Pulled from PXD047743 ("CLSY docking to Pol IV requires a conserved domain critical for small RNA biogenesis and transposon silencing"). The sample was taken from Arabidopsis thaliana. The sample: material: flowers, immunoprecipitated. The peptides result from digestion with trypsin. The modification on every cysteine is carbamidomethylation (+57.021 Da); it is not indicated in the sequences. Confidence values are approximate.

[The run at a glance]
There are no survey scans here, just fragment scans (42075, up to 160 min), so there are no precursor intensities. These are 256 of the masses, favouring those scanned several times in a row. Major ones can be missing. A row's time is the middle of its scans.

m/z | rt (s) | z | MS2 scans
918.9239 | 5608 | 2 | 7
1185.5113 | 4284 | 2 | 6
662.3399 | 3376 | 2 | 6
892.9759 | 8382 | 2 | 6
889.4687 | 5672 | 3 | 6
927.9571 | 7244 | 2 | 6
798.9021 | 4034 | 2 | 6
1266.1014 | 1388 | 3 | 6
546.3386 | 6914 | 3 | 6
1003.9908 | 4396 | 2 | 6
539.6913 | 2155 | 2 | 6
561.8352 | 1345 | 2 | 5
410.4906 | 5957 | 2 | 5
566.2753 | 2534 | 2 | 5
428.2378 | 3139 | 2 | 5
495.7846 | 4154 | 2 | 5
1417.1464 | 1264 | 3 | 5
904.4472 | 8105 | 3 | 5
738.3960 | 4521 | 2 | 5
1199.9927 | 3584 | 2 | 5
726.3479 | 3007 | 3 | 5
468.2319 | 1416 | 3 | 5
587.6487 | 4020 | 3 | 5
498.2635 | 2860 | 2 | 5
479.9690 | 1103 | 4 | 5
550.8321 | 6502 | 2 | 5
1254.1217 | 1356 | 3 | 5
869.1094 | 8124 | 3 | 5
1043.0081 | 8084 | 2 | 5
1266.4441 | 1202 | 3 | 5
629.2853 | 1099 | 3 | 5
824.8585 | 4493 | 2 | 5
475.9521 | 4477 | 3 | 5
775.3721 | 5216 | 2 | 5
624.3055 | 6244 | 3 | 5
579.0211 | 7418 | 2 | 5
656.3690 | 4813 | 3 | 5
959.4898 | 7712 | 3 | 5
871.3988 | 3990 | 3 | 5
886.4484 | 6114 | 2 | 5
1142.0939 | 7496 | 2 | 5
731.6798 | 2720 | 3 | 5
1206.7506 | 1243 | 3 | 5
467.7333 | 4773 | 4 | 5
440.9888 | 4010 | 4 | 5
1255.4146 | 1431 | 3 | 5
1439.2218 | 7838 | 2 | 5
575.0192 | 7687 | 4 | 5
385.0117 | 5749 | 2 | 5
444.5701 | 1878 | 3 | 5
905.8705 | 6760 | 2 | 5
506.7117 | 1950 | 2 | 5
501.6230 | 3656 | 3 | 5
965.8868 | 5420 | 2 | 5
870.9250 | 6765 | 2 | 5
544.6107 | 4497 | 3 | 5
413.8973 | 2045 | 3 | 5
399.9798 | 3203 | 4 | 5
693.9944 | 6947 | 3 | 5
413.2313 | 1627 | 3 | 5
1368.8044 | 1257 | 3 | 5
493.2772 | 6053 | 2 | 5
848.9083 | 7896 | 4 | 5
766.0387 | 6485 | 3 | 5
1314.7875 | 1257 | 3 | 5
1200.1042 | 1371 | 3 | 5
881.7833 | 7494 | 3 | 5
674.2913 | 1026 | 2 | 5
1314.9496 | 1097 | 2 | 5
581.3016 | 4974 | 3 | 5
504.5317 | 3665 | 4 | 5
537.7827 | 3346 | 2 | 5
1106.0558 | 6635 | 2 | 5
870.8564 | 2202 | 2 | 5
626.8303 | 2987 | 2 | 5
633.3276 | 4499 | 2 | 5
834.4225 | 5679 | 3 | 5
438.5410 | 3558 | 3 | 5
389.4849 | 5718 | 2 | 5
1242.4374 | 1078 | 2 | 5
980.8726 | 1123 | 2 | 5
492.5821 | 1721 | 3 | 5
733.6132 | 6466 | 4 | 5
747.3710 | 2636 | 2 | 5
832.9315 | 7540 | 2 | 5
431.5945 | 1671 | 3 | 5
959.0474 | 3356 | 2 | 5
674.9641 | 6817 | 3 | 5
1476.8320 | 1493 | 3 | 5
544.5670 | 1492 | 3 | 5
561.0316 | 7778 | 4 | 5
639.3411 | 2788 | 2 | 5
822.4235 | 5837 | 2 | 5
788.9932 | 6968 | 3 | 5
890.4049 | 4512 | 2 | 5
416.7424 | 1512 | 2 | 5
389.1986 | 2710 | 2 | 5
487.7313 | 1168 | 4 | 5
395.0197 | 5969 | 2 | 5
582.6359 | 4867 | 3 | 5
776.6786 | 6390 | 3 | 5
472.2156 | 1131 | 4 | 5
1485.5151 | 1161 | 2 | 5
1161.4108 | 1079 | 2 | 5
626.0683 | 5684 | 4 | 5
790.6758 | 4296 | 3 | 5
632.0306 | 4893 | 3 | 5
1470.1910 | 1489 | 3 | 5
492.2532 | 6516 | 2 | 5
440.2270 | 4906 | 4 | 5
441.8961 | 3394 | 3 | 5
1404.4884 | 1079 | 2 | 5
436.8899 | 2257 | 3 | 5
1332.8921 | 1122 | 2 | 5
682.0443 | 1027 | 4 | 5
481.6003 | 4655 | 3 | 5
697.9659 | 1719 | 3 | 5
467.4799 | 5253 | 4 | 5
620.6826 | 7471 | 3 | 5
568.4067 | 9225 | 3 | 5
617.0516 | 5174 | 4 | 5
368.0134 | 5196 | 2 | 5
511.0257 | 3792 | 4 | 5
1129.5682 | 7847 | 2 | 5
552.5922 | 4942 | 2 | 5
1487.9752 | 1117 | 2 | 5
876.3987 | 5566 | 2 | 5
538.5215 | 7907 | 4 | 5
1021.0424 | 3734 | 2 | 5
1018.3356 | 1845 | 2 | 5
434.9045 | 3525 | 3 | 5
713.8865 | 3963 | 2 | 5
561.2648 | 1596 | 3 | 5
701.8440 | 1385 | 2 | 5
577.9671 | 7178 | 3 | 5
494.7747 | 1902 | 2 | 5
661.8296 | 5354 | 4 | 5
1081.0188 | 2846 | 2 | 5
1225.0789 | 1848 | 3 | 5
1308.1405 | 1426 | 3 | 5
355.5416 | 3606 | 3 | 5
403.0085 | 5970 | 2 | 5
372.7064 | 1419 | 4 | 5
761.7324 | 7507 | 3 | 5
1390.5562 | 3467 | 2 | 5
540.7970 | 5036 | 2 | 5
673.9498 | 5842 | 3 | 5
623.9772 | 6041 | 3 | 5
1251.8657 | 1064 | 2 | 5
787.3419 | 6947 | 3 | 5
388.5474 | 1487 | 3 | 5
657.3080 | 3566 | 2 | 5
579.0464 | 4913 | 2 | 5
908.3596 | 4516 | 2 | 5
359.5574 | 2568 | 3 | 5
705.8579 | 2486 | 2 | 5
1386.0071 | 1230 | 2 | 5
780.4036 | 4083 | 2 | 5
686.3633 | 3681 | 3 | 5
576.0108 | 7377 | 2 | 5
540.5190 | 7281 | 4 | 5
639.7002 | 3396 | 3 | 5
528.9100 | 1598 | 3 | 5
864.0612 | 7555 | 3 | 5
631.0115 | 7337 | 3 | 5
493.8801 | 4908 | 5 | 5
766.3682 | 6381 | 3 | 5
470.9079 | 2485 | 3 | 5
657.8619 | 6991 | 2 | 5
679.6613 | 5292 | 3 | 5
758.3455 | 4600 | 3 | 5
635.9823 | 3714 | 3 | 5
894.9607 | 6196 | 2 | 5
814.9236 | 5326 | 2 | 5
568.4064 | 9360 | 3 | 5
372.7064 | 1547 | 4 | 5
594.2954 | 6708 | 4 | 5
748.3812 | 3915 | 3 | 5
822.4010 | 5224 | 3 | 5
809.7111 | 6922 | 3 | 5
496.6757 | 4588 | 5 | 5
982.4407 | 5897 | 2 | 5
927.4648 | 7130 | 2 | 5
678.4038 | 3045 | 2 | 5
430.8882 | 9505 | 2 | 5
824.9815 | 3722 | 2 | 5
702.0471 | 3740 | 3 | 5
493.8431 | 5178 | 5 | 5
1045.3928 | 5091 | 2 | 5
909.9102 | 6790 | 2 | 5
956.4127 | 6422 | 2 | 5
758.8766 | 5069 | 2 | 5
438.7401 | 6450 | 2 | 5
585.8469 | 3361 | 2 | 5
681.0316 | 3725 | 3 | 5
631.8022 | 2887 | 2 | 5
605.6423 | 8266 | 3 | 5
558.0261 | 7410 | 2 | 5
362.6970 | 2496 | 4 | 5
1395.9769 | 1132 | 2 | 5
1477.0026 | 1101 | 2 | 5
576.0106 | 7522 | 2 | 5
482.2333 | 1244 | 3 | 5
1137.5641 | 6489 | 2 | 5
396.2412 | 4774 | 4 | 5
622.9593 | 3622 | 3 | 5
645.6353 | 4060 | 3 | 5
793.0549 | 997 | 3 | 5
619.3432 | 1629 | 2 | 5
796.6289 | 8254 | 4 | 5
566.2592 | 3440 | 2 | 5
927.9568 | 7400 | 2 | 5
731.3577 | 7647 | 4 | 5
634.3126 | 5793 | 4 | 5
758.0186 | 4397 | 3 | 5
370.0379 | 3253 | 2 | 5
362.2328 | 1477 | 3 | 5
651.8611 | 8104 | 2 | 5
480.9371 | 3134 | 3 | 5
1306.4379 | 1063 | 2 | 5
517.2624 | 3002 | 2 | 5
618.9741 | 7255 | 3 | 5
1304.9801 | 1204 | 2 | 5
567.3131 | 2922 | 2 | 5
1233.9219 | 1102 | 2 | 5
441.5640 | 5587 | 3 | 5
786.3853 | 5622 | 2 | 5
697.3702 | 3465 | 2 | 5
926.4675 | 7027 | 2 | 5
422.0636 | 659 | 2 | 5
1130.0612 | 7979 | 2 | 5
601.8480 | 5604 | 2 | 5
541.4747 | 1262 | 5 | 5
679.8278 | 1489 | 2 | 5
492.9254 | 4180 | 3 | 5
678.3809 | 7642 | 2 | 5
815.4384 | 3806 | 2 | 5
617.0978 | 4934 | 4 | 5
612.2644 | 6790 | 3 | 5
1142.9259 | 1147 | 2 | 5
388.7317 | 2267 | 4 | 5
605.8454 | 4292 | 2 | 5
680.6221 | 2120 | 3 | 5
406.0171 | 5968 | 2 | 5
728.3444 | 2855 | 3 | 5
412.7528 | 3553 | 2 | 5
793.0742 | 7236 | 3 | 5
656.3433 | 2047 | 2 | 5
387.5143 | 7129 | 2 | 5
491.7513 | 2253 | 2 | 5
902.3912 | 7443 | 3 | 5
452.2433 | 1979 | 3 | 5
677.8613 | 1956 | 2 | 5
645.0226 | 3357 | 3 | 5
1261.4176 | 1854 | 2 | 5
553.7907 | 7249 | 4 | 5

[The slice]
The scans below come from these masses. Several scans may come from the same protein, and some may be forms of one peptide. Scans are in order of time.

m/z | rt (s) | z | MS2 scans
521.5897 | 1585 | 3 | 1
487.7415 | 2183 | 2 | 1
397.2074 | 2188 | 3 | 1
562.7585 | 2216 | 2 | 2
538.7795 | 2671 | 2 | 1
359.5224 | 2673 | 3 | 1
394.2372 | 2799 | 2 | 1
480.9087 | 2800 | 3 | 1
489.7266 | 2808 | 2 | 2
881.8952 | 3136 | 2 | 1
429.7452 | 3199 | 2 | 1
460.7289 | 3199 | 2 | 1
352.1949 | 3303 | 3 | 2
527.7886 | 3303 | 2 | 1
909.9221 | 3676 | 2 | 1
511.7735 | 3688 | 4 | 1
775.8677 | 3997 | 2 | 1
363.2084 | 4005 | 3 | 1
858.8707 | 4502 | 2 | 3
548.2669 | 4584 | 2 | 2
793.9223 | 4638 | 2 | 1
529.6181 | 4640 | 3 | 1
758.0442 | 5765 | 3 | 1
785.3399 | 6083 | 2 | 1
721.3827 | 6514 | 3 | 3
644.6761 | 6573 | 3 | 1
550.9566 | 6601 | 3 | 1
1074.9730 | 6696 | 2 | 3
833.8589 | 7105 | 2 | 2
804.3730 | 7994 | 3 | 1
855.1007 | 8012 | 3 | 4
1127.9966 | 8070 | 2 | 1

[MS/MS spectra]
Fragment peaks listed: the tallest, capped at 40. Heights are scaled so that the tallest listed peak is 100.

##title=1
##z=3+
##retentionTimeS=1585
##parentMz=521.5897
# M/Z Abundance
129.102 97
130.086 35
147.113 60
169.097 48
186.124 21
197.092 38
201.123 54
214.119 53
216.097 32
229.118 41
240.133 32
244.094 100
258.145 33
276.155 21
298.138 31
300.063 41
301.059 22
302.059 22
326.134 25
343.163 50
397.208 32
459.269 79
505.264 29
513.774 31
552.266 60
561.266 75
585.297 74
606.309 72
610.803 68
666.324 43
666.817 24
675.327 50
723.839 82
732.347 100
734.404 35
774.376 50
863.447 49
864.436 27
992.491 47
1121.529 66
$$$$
Ions assigned: 147.113 = y(1) | 276.155 = y(2) | 505.264 = y(4) | 606.309 = y(5) | 734.404 = y(6) | 863.447 = y(7) | 992.491 = y(8) | 1121.529 = y(9) | 561.266 = y(9)++ | 610.803 = y(10)++ | 675.327 = y(11)++ | 732.347 = y(12)++ | 214.119 = b(2) | 343.163 = b(3) | 129.102 = y(1)-H2O | 130.086 = y(1)-NH3 | 258.145 = y(2)-H2O | 552.266 = y(9)-H2O++ | 666.324 = y(11)-H2O++ | 666.817 = y(11)-NH3++ | 723.839 = y(12)-NH3++ | 197.092 = b(2)-NH3 | 326.134 = b(3)-NH3 | 186.124 = a(2) | 201.123 = internal-EV-CO | 216.097 = internal-NE-CO | 229.118 = internal-EV | 244.094 = internal-NE
Assignment: VNEVEEEKTTQEK - 0.99
Protein: SLH domain-containing protein (Q9LI75)

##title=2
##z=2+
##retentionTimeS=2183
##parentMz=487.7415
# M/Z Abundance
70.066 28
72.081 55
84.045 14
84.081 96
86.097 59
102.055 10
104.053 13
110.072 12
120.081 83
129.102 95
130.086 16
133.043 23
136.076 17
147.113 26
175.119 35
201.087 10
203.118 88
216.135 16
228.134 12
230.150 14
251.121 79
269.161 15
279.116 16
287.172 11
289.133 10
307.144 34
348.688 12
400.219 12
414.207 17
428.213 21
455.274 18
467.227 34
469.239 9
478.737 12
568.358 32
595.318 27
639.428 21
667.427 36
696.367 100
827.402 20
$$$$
Ions assigned: 175.119 = y(1) | 467.227 = y(3) | 595.318 = y(4) | 696.367 = y(5) | 348.688 = y(5)++ | 827.402 = y(6) | 414.207 = y(6)++ | 279.116 = b(2) | 251.121 = a(2) | 478.737 = precursor-H2O++ | 84.045 = imm. E-H2O | 84.081 = imm. K-NH3 | 102.055 = imm. E | 104.053 = imm. M | 120.081 = imm. F | 136.076 = imm. Y
Assignment: FMTKYER - 0.99
Protein: DNA-directed RNA polymerases II and V subunit 6B (NRPB6B, Q9SJ96) (or a close relative)

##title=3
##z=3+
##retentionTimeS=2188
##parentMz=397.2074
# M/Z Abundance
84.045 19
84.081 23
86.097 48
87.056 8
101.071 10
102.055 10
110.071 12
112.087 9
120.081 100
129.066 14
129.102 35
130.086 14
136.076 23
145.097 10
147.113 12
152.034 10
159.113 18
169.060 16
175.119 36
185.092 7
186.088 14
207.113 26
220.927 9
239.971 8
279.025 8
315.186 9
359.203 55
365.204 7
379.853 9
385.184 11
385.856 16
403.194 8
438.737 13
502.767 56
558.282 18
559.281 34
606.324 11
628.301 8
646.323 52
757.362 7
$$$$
Ions assigned: 175.119 = y(1) | 359.203 = y(3) | 365.204 = y(6)++ | 438.737 = y(7)++ | 502.767 = y(9)++ | 186.088 = b(2) | 558.282 = y(10)-NH3++ | 169.060 = b(2)-NH3 | 84.045 = imm. Q-NH3 | 101.071 = imm. Q | 112.087 = imm. R-NH3 | 120.081 = imm. F
Assignment: GQGAFVRDPSR - 0.90
Protein: RHOMBOID-like protein 12, mitochondrial (RBL12, Q9FZ81)

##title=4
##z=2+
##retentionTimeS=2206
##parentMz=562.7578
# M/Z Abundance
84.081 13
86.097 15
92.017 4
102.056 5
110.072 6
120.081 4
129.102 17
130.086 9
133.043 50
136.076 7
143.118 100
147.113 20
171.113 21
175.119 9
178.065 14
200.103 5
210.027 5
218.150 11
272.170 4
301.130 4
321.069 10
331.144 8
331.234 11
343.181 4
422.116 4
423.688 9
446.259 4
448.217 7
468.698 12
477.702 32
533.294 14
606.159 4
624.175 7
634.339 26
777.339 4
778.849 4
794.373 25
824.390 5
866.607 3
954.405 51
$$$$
Ions assigned: 147.113 = y(1) | 218.150 = y(2) | 331.234 = y(3) | 446.259 = y(4) | 533.294 = y(5) | 634.339 = y(6) | 794.373 = y(7) | 954.405 = y(8) | 477.702 = y(8)++ | 171.113 = b(2) | 331.144 = b(3) | 129.102 = y(1)-H2O | 130.086 = y(1)-NH3 | 777.339 = y(7)-NH3 | 468.698 = y(8)-H2O++ | 143.118 = a(2) | 321.069 = internal-CC | 422.116 = internal-CCT | 84.081 = imm. K-NH3 | 86.097 = imm. L/I | 133.043 = imm. C(cam)
Assignment: AVCCTSDLAK - 0.99
Protein: Lung seven transmembrane receptor family protein (At1g72480, Q9C9E6)

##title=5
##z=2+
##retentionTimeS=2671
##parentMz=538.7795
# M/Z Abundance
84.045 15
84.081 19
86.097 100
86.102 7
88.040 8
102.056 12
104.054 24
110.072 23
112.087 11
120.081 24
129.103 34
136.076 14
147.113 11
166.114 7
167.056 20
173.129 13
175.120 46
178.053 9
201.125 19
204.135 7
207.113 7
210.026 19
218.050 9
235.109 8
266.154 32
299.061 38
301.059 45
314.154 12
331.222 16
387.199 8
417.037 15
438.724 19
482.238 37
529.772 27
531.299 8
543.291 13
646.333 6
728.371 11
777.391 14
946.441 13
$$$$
Ions assigned: 175.120 = y(1) | 331.222 = y(2) | 531.299 = y(4) | 266.154 = y(4)++ | 646.333 = y(5) | 438.724 = y(7)++ | 482.238 = y(8)++ | 201.125 = b(2) | 728.371 = y(6)-NH3 | 946.441 = y(8)-NH3 | 314.154 = b(3)-H2O | 173.129 = a(2) | 529.772 = precursor-H2O++ | 84.045 = imm. E-H2O | 86.097 = imm. L/I | 88.040 = imm. D | 102.056 = imm. E | 104.054 = imm. M | 112.087 = imm. R-NH3
Assignment: ISMVDAERR - 0.99
Protein: Core-2/I-branching beta-1,6-N-acetylglucosaminyltransferase family protein (Q9LVD1)

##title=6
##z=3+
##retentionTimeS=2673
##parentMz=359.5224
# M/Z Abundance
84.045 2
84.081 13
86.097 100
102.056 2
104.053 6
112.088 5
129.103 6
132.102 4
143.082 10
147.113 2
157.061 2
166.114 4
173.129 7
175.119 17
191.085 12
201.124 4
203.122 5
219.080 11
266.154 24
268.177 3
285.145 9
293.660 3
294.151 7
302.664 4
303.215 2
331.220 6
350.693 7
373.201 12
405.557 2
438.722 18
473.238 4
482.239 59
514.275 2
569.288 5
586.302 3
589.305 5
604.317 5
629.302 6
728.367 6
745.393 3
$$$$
Same neutral mass as scan 5, in a different charge state and at about the same time. Shared peaks include that scan's b(2), y(1), y(2), y(4)++, y(7)++ and y(8)++.
Ions assigned: 175.119 = y(1) | 331.220 = y(2) | 166.114 = y(2)++ | 266.154 = y(4)++ | 745.393 = y(6) | 373.201 = y(6)++ | 438.722 = y(7)++ | 482.239 = y(8)++ | 201.124 = b(2) | 514.275 = y(4)-NH3 | 629.302 = y(5)-NH3 | 728.367 = y(6)-NH3 | 173.129 = a(2) | 191.085 = internal-SM-CO | 219.080 = internal-SM | 84.045 = imm. E-H2O | 86.097 = imm. L/I | 102.056 = imm. E | 104.053 = imm. M | 112.088 = imm. R-NH3
Assignment: ISMVDAERR - 0.99
Protein: Core-2/I-branching beta-1,6-N-acetylglucosaminyltransferase family protein (Q9LVD1)

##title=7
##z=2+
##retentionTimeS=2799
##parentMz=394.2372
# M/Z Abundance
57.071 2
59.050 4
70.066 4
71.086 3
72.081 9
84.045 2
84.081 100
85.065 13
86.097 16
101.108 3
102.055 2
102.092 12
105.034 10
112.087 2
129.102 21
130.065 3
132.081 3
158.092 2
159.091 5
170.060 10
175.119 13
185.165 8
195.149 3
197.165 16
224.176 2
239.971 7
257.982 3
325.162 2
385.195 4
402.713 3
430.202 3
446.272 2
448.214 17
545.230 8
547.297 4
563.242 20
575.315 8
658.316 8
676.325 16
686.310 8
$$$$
Ions assigned: 175.119 = y(1) | 446.272 = y(4) | 575.315 = y(5) | 158.092 = y(1)-NH3 | 195.149 = b(2)-H2O | 185.165 = a(2) | 72.081 = imm. V | 84.045 = imm. E-H2O | 86.097 = imm. L/I | 102.055 = imm. E | 112.087 = imm. R-NH3
Assignment: VIEISAR - 0.95
Protein: Transmembrane 9 superfamily member 2 (TMN2, Q940S0)

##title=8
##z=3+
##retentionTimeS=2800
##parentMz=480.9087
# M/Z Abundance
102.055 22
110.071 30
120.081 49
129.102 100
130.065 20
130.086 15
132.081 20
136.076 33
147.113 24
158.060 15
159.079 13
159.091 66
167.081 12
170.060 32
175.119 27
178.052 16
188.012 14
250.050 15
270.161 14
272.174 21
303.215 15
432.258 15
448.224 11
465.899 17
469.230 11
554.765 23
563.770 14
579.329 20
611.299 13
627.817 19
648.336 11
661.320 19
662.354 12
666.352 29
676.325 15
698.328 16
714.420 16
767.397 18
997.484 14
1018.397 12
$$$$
Ions assigned: 175.119 = y(1) | 303.215 = y(2) | 432.258 = y(3) | 579.329 = y(4) | 666.352 = y(5) | 767.397 = y(6) | 997.484 = y(8) | 563.770 = y(9)++ | 627.817 = y(10)++ | 648.336 = y(5)-H2O | 554.765 = y(9)-H2O++ | 102.055 = imm. E | 120.081 = imm. F | 159.091 = imm. W
Assignment: WKETETSFEKR - 0.99
Protein: Transmembrane 9 superfamily member 3 (TMN3, Q9ZPS7)

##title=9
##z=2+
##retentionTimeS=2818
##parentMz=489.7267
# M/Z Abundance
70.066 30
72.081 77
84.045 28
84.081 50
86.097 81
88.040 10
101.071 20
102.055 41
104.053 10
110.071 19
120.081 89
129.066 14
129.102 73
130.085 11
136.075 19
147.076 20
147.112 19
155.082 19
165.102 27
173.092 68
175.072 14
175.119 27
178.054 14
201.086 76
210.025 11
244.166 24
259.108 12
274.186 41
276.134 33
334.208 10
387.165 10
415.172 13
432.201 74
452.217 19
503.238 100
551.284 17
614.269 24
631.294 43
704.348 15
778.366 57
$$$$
Ions assigned: 175.119 = y(1) | 432.201 = y(3) | 503.238 = y(4) | 631.294 = y(5) | 778.366 = y(6) | 201.086 = b(2) | 415.172 = y(3)-NH3 | 614.269 = y(5)-NH3 | 173.092 = a(2) | 276.134 = internal-FQ | 70.066 = imm. P | 84.045 = imm. E-H2O | 101.071 = imm. Q | 102.055 = imm. E | 120.081 = imm. F
Assignment: AEFQAPCR - 0.99
Protein: Transmembrane 9 superfamily member 2 (TMN2, Q940S0)

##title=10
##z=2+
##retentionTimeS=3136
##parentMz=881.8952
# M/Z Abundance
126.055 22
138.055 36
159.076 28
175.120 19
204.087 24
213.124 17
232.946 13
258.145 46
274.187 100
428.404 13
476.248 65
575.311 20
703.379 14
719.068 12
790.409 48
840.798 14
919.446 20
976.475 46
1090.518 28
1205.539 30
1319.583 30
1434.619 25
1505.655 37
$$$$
Ions assigned: 175.120 = y(1) | 274.187 = y(2) | 476.248 = y(4) | 575.311 = y(5) | 703.379 = y(6) | 790.409 = y(7) | 919.446 = y(8) | 976.475 = y(9) | 1090.518 = y(10) | 1205.539 = y(11) | 1319.583 = y(12) | 1434.619 = y(13) | 1505.655 = y(14) | 159.076 = b(2) | 258.145 = b(3)
Assignment: SAVADNDNGESQVSDVR - 0.99
Protein: Prolyl 4-hydroxylase 2 (P4H2, F4JAU3)

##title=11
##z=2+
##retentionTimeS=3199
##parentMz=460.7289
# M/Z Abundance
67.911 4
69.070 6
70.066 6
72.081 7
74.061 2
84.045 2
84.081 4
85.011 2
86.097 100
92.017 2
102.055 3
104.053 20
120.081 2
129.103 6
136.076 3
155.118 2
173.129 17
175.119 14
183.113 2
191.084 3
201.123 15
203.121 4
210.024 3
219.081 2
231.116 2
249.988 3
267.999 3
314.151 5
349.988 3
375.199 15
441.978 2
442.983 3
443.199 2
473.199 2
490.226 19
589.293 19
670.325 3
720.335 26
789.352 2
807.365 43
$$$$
Against scan 5, this peptide measures about 156.10 Da lighter. Recurring here: scan 5's b(2) and y(1). Moved by the same mass: scan 5's y(4) to 375.199 (y(3) here), y(5) to 490.226 (y(4) here).
Ions assigned: 175.119 = y(1) | 375.199 = y(3) | 490.226 = y(4) | 589.293 = y(5) | 720.335 = y(6) | 807.365 = y(7) | 201.123 = b(2) | 473.199 = y(4)-NH3 | 789.352 = y(7)-H2O | 183.113 = b(2)-H2O | 314.151 = b(3)-H2O | 173.129 = a(2) | 191.084 = internal-SM-CO | 203.121 = internal-MV-CO | 219.081 = internal-SM | 231.116 = internal-MV | 72.081 = imm. V | 84.045 = imm. E-H2O | 86.097 = imm. L/I | 102.055 = imm. E | 104.053 = imm. M
Assignment: ISMVDAER - 0.99
Protein: Core-2/I-branching beta-1,6-N-acetylglucosaminyltransferase family protein (Q9LVD1)

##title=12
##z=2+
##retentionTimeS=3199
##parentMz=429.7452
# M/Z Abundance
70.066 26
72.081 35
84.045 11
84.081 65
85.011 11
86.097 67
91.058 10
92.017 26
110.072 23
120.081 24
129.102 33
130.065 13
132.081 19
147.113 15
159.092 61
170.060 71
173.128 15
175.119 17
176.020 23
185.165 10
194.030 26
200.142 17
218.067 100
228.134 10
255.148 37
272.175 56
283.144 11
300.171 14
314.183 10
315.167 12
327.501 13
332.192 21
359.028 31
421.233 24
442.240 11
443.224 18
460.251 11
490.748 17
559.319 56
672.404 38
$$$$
Ions assigned: 147.113 = y(1) | 332.192 = y(3) | 460.251 = y(4) | 559.319 = y(5) | 672.404 = y(6) | 300.171 = b(2) | 129.102 = y(1)-H2O | 314.183 = y(3)-H2O | 315.167 = y(3)-NH3 | 442.240 = y(4)-H2O | 443.224 = y(4)-NH3 | 272.175 = a(2) | 421.233 = precursor-NH3++ | 72.081 = imm. V | 84.045 = imm. Q-NH3 | 84.081 = imm. K-NH3 | 86.097 = imm. L/I | 159.092 = imm. W
Assignment: WLVQQGK - 0.99
Protein: Plastidic glucose transporter 4 (At5g16150, Q56ZZ7)

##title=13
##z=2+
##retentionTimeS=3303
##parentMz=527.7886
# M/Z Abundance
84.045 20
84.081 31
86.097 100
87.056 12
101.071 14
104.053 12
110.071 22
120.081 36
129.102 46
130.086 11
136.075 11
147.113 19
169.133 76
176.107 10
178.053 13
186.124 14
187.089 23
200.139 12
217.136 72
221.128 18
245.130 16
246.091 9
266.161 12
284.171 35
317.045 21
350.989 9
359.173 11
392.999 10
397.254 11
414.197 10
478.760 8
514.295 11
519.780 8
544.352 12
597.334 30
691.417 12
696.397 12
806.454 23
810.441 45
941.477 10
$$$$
Ions assigned: 147.113 = y(1) | 284.171 = y(2) | 397.254 = y(3) | 597.334 = y(5) | 696.397 = y(6) | 810.441 = y(7) | 941.477 = y(8) | 245.130 = b(2) | 359.173 = b(3) | 129.102 = y(1)-H2O | 130.086 = y(1)-NH3 | 266.161 = y(2)-H2O | 217.136 = a(2) | 246.091 = internal-MN | 414.197 = internal-NVAE | 84.045 = imm. E-H2O | 84.081 = imm. K-NH3 | 86.097 = imm. L/I | 87.056 = imm. N | 104.053 = imm. M | 110.071 = imm. H
Assignment: LMNVAEIHK - 0.99
Protein: Molybdate-anion transporter (Q9SGV0)

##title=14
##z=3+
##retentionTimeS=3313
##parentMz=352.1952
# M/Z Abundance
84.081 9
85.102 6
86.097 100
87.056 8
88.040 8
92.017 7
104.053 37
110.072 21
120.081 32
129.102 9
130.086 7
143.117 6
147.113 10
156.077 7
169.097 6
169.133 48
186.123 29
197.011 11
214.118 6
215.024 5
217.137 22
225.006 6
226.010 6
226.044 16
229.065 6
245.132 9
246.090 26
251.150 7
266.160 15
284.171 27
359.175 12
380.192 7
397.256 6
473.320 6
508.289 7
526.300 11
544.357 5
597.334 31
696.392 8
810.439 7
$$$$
The same neutral mass as scan 13, at another charge and at about the same time. Recurring here: scan 13's b(2), b(3), y(1), y(2), y(3), y(5), y(6) and y(7).
Ions assigned: 147.113 = y(1) | 284.171 = y(2) | 397.256 = y(3) | 526.300 = y(4) | 597.334 = y(5) | 696.392 = y(6) | 810.439 = y(7) | 245.132 = b(2) | 359.175 = b(3) | 129.102 = y(1)-H2O | 130.086 = y(1)-NH3 | 266.160 = y(2)-H2O | 508.289 = y(4)-H2O | 217.137 = a(2) | 186.123 = internal-NV-CO | 214.118 = internal-NV | 246.090 = internal-MN | 251.150 = internal-IH | 380.192 = internal-EIH | 84.081 = imm. K-NH3 | 86.097 = imm. L/I | 87.056 = imm. N | 104.053 = imm. M | 110.072 = imm. H
Assignment: LMNVAEIHK - 0.99
Protein: Molybdate-anion transporter (Q9SGV0)

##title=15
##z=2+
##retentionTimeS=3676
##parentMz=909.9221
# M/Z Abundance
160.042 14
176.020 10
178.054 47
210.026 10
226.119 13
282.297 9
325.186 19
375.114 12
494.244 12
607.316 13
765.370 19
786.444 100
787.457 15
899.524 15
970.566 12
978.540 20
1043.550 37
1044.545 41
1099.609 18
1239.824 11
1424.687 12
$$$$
Ions assigned: 786.444 = y(7) | 899.524 = y(8) | 970.566 = y(9) | 1099.609 = y(10) | 765.370 = y(14)++ | 375.114 = internal-SDGD
Assignment: SSDGDEEEAIPLRSEGK - 0.90
Protein: Plastidic glucose transporter 4 (At5g16150, Q56ZZ7)

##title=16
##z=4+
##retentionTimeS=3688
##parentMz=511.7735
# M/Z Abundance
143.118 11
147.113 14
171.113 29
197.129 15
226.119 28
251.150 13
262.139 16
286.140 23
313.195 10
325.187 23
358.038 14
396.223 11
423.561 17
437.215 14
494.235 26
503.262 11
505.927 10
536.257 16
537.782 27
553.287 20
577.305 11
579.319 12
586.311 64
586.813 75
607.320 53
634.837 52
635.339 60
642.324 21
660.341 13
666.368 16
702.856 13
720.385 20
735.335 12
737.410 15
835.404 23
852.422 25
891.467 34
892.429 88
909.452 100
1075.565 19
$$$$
Ions assigned: 147.113 = y(1) | 171.113 = b(2) | 286.140 = b(3) | 325.187 = b(6)++ | 143.118 = a(2)
Assignment: IGDIIHQVRVGGGGGGGEHTK - 0.60
Protein: KIB1-4 beta-propeller domain-containing protein (AXX17_At2g43540, A0A178VTA0), if the peptide is right

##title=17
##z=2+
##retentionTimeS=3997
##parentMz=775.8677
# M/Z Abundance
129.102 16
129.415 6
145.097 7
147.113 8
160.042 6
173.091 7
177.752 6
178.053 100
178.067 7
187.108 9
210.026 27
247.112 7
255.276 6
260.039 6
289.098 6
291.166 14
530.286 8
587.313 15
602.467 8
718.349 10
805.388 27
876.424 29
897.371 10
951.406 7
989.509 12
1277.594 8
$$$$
Ions assigned: 147.113 = y(1) | 291.166 = y(3) | 530.286 = y(6) | 587.313 = y(7) | 718.349 = y(8) | 805.388 = y(9) | 876.424 = y(10) | 989.509 = y(11) | 1277.594 = y(13) | 173.091 = b(2) | 129.102 = y(1)-H2O | 187.108 = y(2)-NH3 | 145.097 = a(2) | 289.098 = internal-CQ
Assignment: TATCQLASMGPAASGK - 0.99
Protein: UBP1-associated proteins 1A (UBA1A, Q9SHZ6)

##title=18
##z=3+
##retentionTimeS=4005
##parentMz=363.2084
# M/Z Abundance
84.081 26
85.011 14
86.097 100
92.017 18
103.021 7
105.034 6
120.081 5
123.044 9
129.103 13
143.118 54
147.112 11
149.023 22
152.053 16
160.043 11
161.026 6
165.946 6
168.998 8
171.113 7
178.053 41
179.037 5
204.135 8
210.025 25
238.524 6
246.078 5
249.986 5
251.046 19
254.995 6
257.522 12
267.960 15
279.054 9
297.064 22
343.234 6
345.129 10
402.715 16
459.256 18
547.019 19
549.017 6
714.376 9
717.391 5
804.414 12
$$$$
Ions assigned: 147.112 = y(1) | 204.135 = y(2) | 717.391 = y(6) | 804.414 = y(7) | 402.715 = y(7)++ | 459.256 = y(8)++ | 171.113 = b(2) | 129.103 = y(1)-H2O | 143.118 = a(2) | 84.081 = imm. K-NH3 | 86.097 = imm. L/I
Assignment: GLLSDRLEGK - 0.85
Protein: Protein disulfide-isomerase 2-3 (PDIL2-3, O48773)

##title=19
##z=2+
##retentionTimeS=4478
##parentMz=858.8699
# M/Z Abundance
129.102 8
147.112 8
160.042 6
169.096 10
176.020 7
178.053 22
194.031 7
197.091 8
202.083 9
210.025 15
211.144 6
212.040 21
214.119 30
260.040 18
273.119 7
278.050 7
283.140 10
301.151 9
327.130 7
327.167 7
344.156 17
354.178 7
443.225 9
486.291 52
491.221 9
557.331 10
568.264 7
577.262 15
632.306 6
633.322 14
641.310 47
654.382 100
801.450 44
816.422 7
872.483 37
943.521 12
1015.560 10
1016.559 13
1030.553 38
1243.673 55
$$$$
Ions assigned: 147.112 = y(1) | 214.119 = b(2) | 301.151 = b(3) | 129.102 = y(1)-H2O | 197.091 = b(2)-NH3 | 283.140 = b(3)-H2O
Assignment: NVSLDSHDENSDQEK - 0.60
Protein: Sister chromatid cohesion protein PDS5 homolog A (PDS5A, B6EUB3), if the peptide is right

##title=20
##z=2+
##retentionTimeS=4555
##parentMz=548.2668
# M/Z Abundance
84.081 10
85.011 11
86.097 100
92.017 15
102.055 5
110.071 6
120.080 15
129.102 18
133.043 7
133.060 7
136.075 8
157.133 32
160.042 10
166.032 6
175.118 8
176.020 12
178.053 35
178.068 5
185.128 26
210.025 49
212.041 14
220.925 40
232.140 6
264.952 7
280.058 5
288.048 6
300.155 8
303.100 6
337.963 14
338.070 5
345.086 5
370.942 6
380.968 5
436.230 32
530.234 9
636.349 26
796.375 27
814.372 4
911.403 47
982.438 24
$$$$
Ions assigned: 175.118 = y(1) | 232.140 = y(2) | 436.230 = y(4) | 636.349 = y(6) | 796.375 = y(7) | 911.403 = y(8) | 982.438 = y(9) | 185.128 = b(2) | 300.155 = b(3) | 157.133 = a(2) | 86.097 = imm. L/I | 120.080 = imm. F | 133.043 = imm. C(cam)
Assignment: LADCSIGFGR - 0.99
Protein: Probable pectate lyase 8 (At3g07010, Q9M8Z8)

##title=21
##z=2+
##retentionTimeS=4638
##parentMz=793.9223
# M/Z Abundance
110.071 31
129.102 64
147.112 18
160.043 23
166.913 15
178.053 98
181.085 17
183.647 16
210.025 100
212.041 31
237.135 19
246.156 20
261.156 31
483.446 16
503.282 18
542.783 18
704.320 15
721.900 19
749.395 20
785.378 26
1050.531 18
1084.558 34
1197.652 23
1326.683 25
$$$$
Ions assigned: 147.112 = y(1) | 261.156 = y(2) | 503.282 = y(4) | 1084.558 = b(10) | 542.783 = b(10)++ | 1197.652 = b(11) | 1326.683 = b(12) | 129.102 = y(1)-H2O
Assignment: ISAERIEAVDLENK - 0.90
Protein: MLP-like protein 423 (MLP423, Q93VR4)

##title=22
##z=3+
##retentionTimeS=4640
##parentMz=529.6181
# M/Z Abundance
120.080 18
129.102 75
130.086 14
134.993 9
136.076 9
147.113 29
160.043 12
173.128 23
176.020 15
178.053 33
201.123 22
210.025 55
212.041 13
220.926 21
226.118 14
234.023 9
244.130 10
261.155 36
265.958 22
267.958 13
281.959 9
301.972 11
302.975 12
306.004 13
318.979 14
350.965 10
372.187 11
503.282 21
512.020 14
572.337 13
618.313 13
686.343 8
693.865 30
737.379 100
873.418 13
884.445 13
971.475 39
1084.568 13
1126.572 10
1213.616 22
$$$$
The same neutral mass as scan 21, in a different charge state and at about the same time. Shared peaks include scan 21's b(10), y(1), y(2) and y(4).
Ions assigned: 147.113 = y(1) | 261.155 = y(2) | 503.282 = y(4) | 618.313 = y(5) | 693.865 = y(12)++ | 737.379 = y(13)++ | 201.123 = b(2) | 1084.568 = b(10) | 129.102 = y(1)-H2O | 130.086 = y(1)-NH3 | 244.130 = y(2)-NH3 | 372.187 = y(3)-H2O | 173.128 = a(2)
Assignment: ISAERIEAVDLENK - 0.90
Protein: MLP-like protein 423 (MLP423, Q93VR4)

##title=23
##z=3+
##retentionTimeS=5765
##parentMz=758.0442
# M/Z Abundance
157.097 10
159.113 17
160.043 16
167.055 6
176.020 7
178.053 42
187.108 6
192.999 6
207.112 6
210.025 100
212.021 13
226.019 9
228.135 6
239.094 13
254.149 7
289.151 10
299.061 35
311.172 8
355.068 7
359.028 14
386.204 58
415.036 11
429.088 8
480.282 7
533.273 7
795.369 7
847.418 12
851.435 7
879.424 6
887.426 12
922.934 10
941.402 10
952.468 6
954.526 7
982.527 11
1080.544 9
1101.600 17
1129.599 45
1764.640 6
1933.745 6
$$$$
Ions assigned: 159.113 = y(3)++ | 480.282 = y(4) | 952.468 = y(9) | 1080.544 = y(10) | 795.369 = y(15)++ | 887.426 = y(17)++ | 922.934 = y(18)++ | 157.097 = b(2) | 228.135 = b(3) | 289.151 = y(5)-H2O++ | 847.418 = y(8)-H2O | 311.172 = b(4)-H2O
Assignment: GVATVAAIDADAHQSAAQDYGIK - 0.90
Protein: Protein disulfide-isomerase 2-3 (PDIL2-3, O48773)

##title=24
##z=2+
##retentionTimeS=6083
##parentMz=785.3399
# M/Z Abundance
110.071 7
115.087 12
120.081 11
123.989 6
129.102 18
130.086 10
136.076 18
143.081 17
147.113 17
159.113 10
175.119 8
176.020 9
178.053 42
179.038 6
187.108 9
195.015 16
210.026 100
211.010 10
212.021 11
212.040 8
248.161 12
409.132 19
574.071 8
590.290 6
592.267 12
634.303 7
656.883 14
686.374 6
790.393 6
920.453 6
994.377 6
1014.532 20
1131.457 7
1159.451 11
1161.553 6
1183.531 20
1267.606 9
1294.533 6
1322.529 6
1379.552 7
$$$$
Ions assigned: 147.113 = y(1) | 248.161 = y(2) | 1161.553 = y(9) | 143.081 = b(2) | 409.132 = b(4) | 1159.451 = b(10) | 1322.529 = b(11) | 129.102 = y(1)-H2O | 130.086 = y(1)-NH3 | 994.377 = b(9)-H2O | 115.087 = a(2) | 1131.457 = a(10) | 120.081 = imm. F | 136.076 = imm. Y
Assignment: AAEDPEFETFYTK + a sodium ion in place of a proton (+21.982 Da) (site open) - 0.40
Protein: Photosystem II D2 protein (psbD, P56761), if the peptide is right

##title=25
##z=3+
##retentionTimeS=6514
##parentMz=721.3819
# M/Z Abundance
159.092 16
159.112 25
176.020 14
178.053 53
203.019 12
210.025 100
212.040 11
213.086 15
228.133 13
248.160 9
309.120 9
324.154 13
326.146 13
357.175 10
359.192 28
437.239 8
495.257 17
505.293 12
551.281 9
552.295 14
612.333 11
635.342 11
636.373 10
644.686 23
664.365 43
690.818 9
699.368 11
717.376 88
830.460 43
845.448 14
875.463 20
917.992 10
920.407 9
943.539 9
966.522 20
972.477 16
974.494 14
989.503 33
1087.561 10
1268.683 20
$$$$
Ions assigned: 248.160 = y(2) | 505.293 = y(4) | 717.376 = y(6) | 359.192 = y(6)++ | 830.460 = y(7) | 943.539 = y(8) | 1268.683 = y(11) | 917.992 = y(16)++ | 612.333 = y(16)+++ | 966.522 = y(17)++ | 644.686 = y(17)+++ | 699.368 = y(6)-H2O | 213.086 = b(2)-H2O | 324.154 = internal-PPE | 326.146 = internal-PNN | 357.175 = internal-ELN | 437.239 = internal-PPEL | 551.281 = internal-PPELN | 664.365 = internal-PPELNL
Assignment: ETPPELNLPNNILPDKETK - 0.90
Protein: Gamma carbonic anhydrase 1, mitochondrial (GAMMACA1, Q9FWR5)

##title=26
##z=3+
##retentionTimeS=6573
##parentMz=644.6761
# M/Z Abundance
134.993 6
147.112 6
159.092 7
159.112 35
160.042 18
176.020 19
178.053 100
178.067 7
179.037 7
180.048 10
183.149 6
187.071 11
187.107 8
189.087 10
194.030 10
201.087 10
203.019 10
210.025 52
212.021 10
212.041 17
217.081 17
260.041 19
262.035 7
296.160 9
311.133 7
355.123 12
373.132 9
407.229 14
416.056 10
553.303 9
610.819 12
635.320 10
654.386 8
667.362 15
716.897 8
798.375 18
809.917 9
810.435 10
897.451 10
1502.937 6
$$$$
Ions assigned: 147.112 = y(1) | 407.229 = y(3) | 553.303 = y(10)++ | 610.819 = y(11)++ | 667.362 = y(12)++ | 716.897 = y(13)++ | 809.917 = y(15)++ | 201.087 = b(2) | 296.160 = b(3)-H2O
Assignment: EALGEVLN(+0.98)GDRLVSAPYK - 0.90
Protein: Transmembrane 9 superfamily member 3 (TMN3, Q9ZPS7) (or a close relative)

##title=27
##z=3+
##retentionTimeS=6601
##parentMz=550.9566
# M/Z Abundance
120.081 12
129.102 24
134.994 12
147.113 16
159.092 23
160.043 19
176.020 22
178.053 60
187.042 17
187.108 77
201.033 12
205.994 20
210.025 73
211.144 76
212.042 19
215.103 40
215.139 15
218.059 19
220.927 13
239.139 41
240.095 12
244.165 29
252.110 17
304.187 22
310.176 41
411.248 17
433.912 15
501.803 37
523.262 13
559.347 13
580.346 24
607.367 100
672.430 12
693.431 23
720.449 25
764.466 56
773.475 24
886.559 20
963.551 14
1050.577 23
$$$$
Ions assigned: 411.248 = y(3) | 607.367 = y(5) | 304.187 = y(5)++ | 720.449 = y(6) | 963.551 = y(8) | 1050.577 = y(9) | 218.059 = b(2) | 159.092 = imm. W
Assignment: GCQAALSGWLPVHVR - 0.90
Protein: Core-2/I-branching beta-1,6-N-acetylglucosaminyltransferase family protein (Q9LVD1)

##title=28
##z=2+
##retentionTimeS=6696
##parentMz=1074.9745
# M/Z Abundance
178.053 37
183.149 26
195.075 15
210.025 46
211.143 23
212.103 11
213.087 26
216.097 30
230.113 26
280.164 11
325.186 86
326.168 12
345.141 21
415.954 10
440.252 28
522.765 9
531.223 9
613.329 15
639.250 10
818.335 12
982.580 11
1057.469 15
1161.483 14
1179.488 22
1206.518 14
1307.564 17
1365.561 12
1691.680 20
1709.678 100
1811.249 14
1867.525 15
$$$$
Ions assigned: 230.113 = y(2) | 440.252 = y(4) | 216.097 = b(2) | 345.141 = b(3) | 531.223 = b(4) | 818.335 = b(7) | 1206.518 = b(10) | 1307.564 = b(11) | 1709.678 = b(15) | 212.103 = y(2)-H2O | 213.087 = y(2)-NH3 | 325.186 = y(3)-H2O | 326.168 = y(3)-NH3 | 1057.469 = b(9)-H2O | 1691.680 = b(15)-H2O | 183.149 = internal-PL-CO | 211.143 = internal-PL
Assignment: SQEWSAEKEMTSEADPLNP - 0.90
Protein: Molybdate-anion transporter (Q9SGV0)

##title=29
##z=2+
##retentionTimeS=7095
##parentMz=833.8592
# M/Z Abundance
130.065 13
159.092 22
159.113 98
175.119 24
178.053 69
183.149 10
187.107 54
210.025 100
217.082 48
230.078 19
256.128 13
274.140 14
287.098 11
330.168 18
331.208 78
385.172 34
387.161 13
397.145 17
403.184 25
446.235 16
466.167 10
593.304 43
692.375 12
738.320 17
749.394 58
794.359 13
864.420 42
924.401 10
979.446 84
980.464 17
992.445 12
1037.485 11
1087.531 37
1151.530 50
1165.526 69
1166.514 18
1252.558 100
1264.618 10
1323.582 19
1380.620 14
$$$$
Ions assigned: 1323.582 = y(10) | 230.078 = b(2)
Assignment: NDNRPEMCNTCKK - 0.50
Protein: Helicase protein MOM1 (MOM1, Q9M658), if the peptide is right

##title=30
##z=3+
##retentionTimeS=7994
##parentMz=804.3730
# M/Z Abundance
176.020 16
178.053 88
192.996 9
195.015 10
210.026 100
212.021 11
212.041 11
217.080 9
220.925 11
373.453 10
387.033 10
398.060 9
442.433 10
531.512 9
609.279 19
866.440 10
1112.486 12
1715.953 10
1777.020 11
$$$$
Ions assigned: none
Assignment: unknown

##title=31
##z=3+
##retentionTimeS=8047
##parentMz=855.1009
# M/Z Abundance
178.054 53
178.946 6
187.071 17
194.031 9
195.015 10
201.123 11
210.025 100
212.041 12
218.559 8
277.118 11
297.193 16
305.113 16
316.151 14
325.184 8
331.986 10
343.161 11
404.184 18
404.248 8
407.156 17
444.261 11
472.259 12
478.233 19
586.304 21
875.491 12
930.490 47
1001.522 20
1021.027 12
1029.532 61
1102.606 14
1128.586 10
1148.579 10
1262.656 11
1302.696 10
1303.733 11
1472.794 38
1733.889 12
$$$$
Ions assigned: 404.248 = y(3) | 930.490 = y(8) | 1001.522 = y(9) | 1148.579 = y(10) | 1262.656 = y(11) | 1472.794 = y(13) | 1733.889 = y(15) | 1029.532 = y(19)++ | 187.071 = b(2) | 343.161 = b(4) | 1021.027 = y(19)-NH3++ | 472.259 = internal-IFNP
Assignment: GEVGYPGGIFNPLNFAPTQEAKEK - 0.90
Protein: Chlorophyll a-b binding protein 4, chloroplastic (LHCA4, P27521)

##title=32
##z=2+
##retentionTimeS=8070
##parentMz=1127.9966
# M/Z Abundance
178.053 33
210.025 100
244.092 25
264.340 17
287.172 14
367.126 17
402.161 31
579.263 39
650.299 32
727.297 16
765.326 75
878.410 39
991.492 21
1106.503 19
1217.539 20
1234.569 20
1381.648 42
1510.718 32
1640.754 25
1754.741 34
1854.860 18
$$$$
Ions assigned: 579.263 = y(5) | 650.299 = y(6) | 765.326 = y(7) | 878.410 = y(8) | 991.492 = y(9) | 1234.569 = y(11) | 1381.648 = y(12) | 1754.741 = y(15) | 402.161 = b(4) | 1217.539 = y(11)-NH3 | 727.297 = b(7)-H2O | 244.092 = internal-NE
Assignment: GTNEVDEEFQDLIDASEESK - 0.99
Protein: Sugar transport protein 4 (STP4, Q39228)

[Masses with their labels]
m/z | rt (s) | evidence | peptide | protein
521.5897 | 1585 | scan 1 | VNEVEEEKTTQEK | SLH domain-containing protein (Q9LI75)
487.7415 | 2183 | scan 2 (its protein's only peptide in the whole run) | FMTKYER | NRPB6B (or a close relative) (rests on one peptide)
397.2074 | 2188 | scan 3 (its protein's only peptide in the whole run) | GQGAFVRDPSR | RBL12 (rests on one peptide)
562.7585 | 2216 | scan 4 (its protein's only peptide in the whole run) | AVCCTSDLAK | Lung seven transmembrane receptor family protein (Q9C9E6) (rests on one peptide)
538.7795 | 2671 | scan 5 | ISMVDAERR | Core-2/I-branching beta-1,6-N-acetylglucosaminyltransferase family protein (Q9LVD1)
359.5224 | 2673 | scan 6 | ISMVDAERR | Core-2/I-branching beta-1,6-N-acetylglucosaminyltransferase family protein (Q9LVD1)
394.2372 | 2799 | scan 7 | VIEISAR | TMN2
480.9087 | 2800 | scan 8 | WKETETSFEKR | TMN3
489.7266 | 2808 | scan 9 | AEFQAPCR | TMN2
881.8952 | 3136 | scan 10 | SAVADNDNGESQVSDVR | P4H2
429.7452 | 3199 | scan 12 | WLVQQGK | At5g16150
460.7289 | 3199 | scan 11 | ISMVDAER | Core-2/I-branching beta-1,6-N-acetylglucosaminyltransferase family protein (Q9LVD1)
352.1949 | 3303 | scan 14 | LMNVAEIHK | Molybdate-anion transporter (Q9SGV0)
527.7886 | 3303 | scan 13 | LMNVAEIHK | Molybdate-anion transporter (Q9SGV0)
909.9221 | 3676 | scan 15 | SSDGDEEEAIPLRSEGK | At5g16150
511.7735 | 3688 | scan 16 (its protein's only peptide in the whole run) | IGDIIHQVRVGGGGGGGEHTK (uncertain) | KIB1-4 beta-propeller domain-containing protein (A0A178VTA0), if the peptide is right (rests on one peptide)
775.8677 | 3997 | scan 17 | TATCQLASMGPAASGK | UBA1A
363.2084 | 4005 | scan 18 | GLLSDRLEGK | PDIL2-3
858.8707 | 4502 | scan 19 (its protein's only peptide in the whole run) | NVSLDSHDENSDQEK (uncertain) | PDS5A, if the peptide is right (rests on one peptide)
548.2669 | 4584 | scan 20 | LADCSIGFGR | At3g07010
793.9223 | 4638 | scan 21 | ISAERIEAVDLENK | MLP423
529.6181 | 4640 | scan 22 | ISAERIEAVDLENK | MLP423
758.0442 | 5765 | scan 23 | GVATVAAIDADAHQSAAQDYGIK | PDIL2-3
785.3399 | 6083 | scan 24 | AAEDPEFETFYTK, carrying a sodium ion in place of a proton (+21.982 Da) at an undetermined site (only a guess) | psbD, if the peptide is right
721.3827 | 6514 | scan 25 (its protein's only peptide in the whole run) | ETPPELNLPNNILPDKETK | GAMMACA1 (rests on one peptide)
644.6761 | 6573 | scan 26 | EALGEVLN(+0.98)GDRLVSAPYK | TMN3 (or a close relative)
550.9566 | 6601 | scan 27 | GCQAALSGWLPVHVR | Core-2/I-branching beta-1,6-N-acetylglucosaminyltransferase family protein (Q9LVD1)
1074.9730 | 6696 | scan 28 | SQEWSAEKEMTSEADPLNP | Molybdate-anion transporter (Q9SGV0)
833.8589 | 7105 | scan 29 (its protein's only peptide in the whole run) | NDNRPEMCNTCKK (uncertain) | MOM1, if the peptide is right (rests on one peptide)
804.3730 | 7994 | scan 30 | not assigned | -
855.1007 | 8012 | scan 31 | GEVGYPGGIFNPLNFAPTQEAKEK | LHCA4
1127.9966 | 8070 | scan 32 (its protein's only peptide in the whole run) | GTNEVDEEFQDLIDASEESK | STP4 (rests on one peptide)

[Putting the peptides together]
- Scans 5, 6, 11 and 27: 3 peptides of Core-2/I-branching beta-1,6-N-acetylglucosaminyltransferase family protein (Q9LVD1). These scans cover residues 56-70 and 159-167 of its 426 residues.
- Scans 7 and 9: 2 peptides of Transmembrane 9 superfamily member 2 (TMN2, Q940S0). These scans cover residues 170-176 and 425-432 of its 592 residues.
- Scans 8 and 26: 2 peptides of Transmembrane 9 superfamily member 3 (TMN3, Q9ZPS7). These scans cover residues 72-89 and 201-211 of its 592 residues. 1 of the peptides could also come from a close relative.
- Scans 12 and 15: 2 peptides of Plastidic glucose transporter 4 (At5g16150, Q56ZZ7). These scans cover residues 84-100 and 290-296 of its 546 residues.
- Scans 13, 14 and 28: 2 peptides of Molybdate-anion transporter (Q9SGV0). These scans cover residues 445-453 and 456-474 of its 474 residues.
- Scans 18 and 23: 2 peptides of Protein disulfide-isomerase 2-3 (PDIL2-3, O48773). These scans cover residues 79-101 and 137-146 of its 440 residues.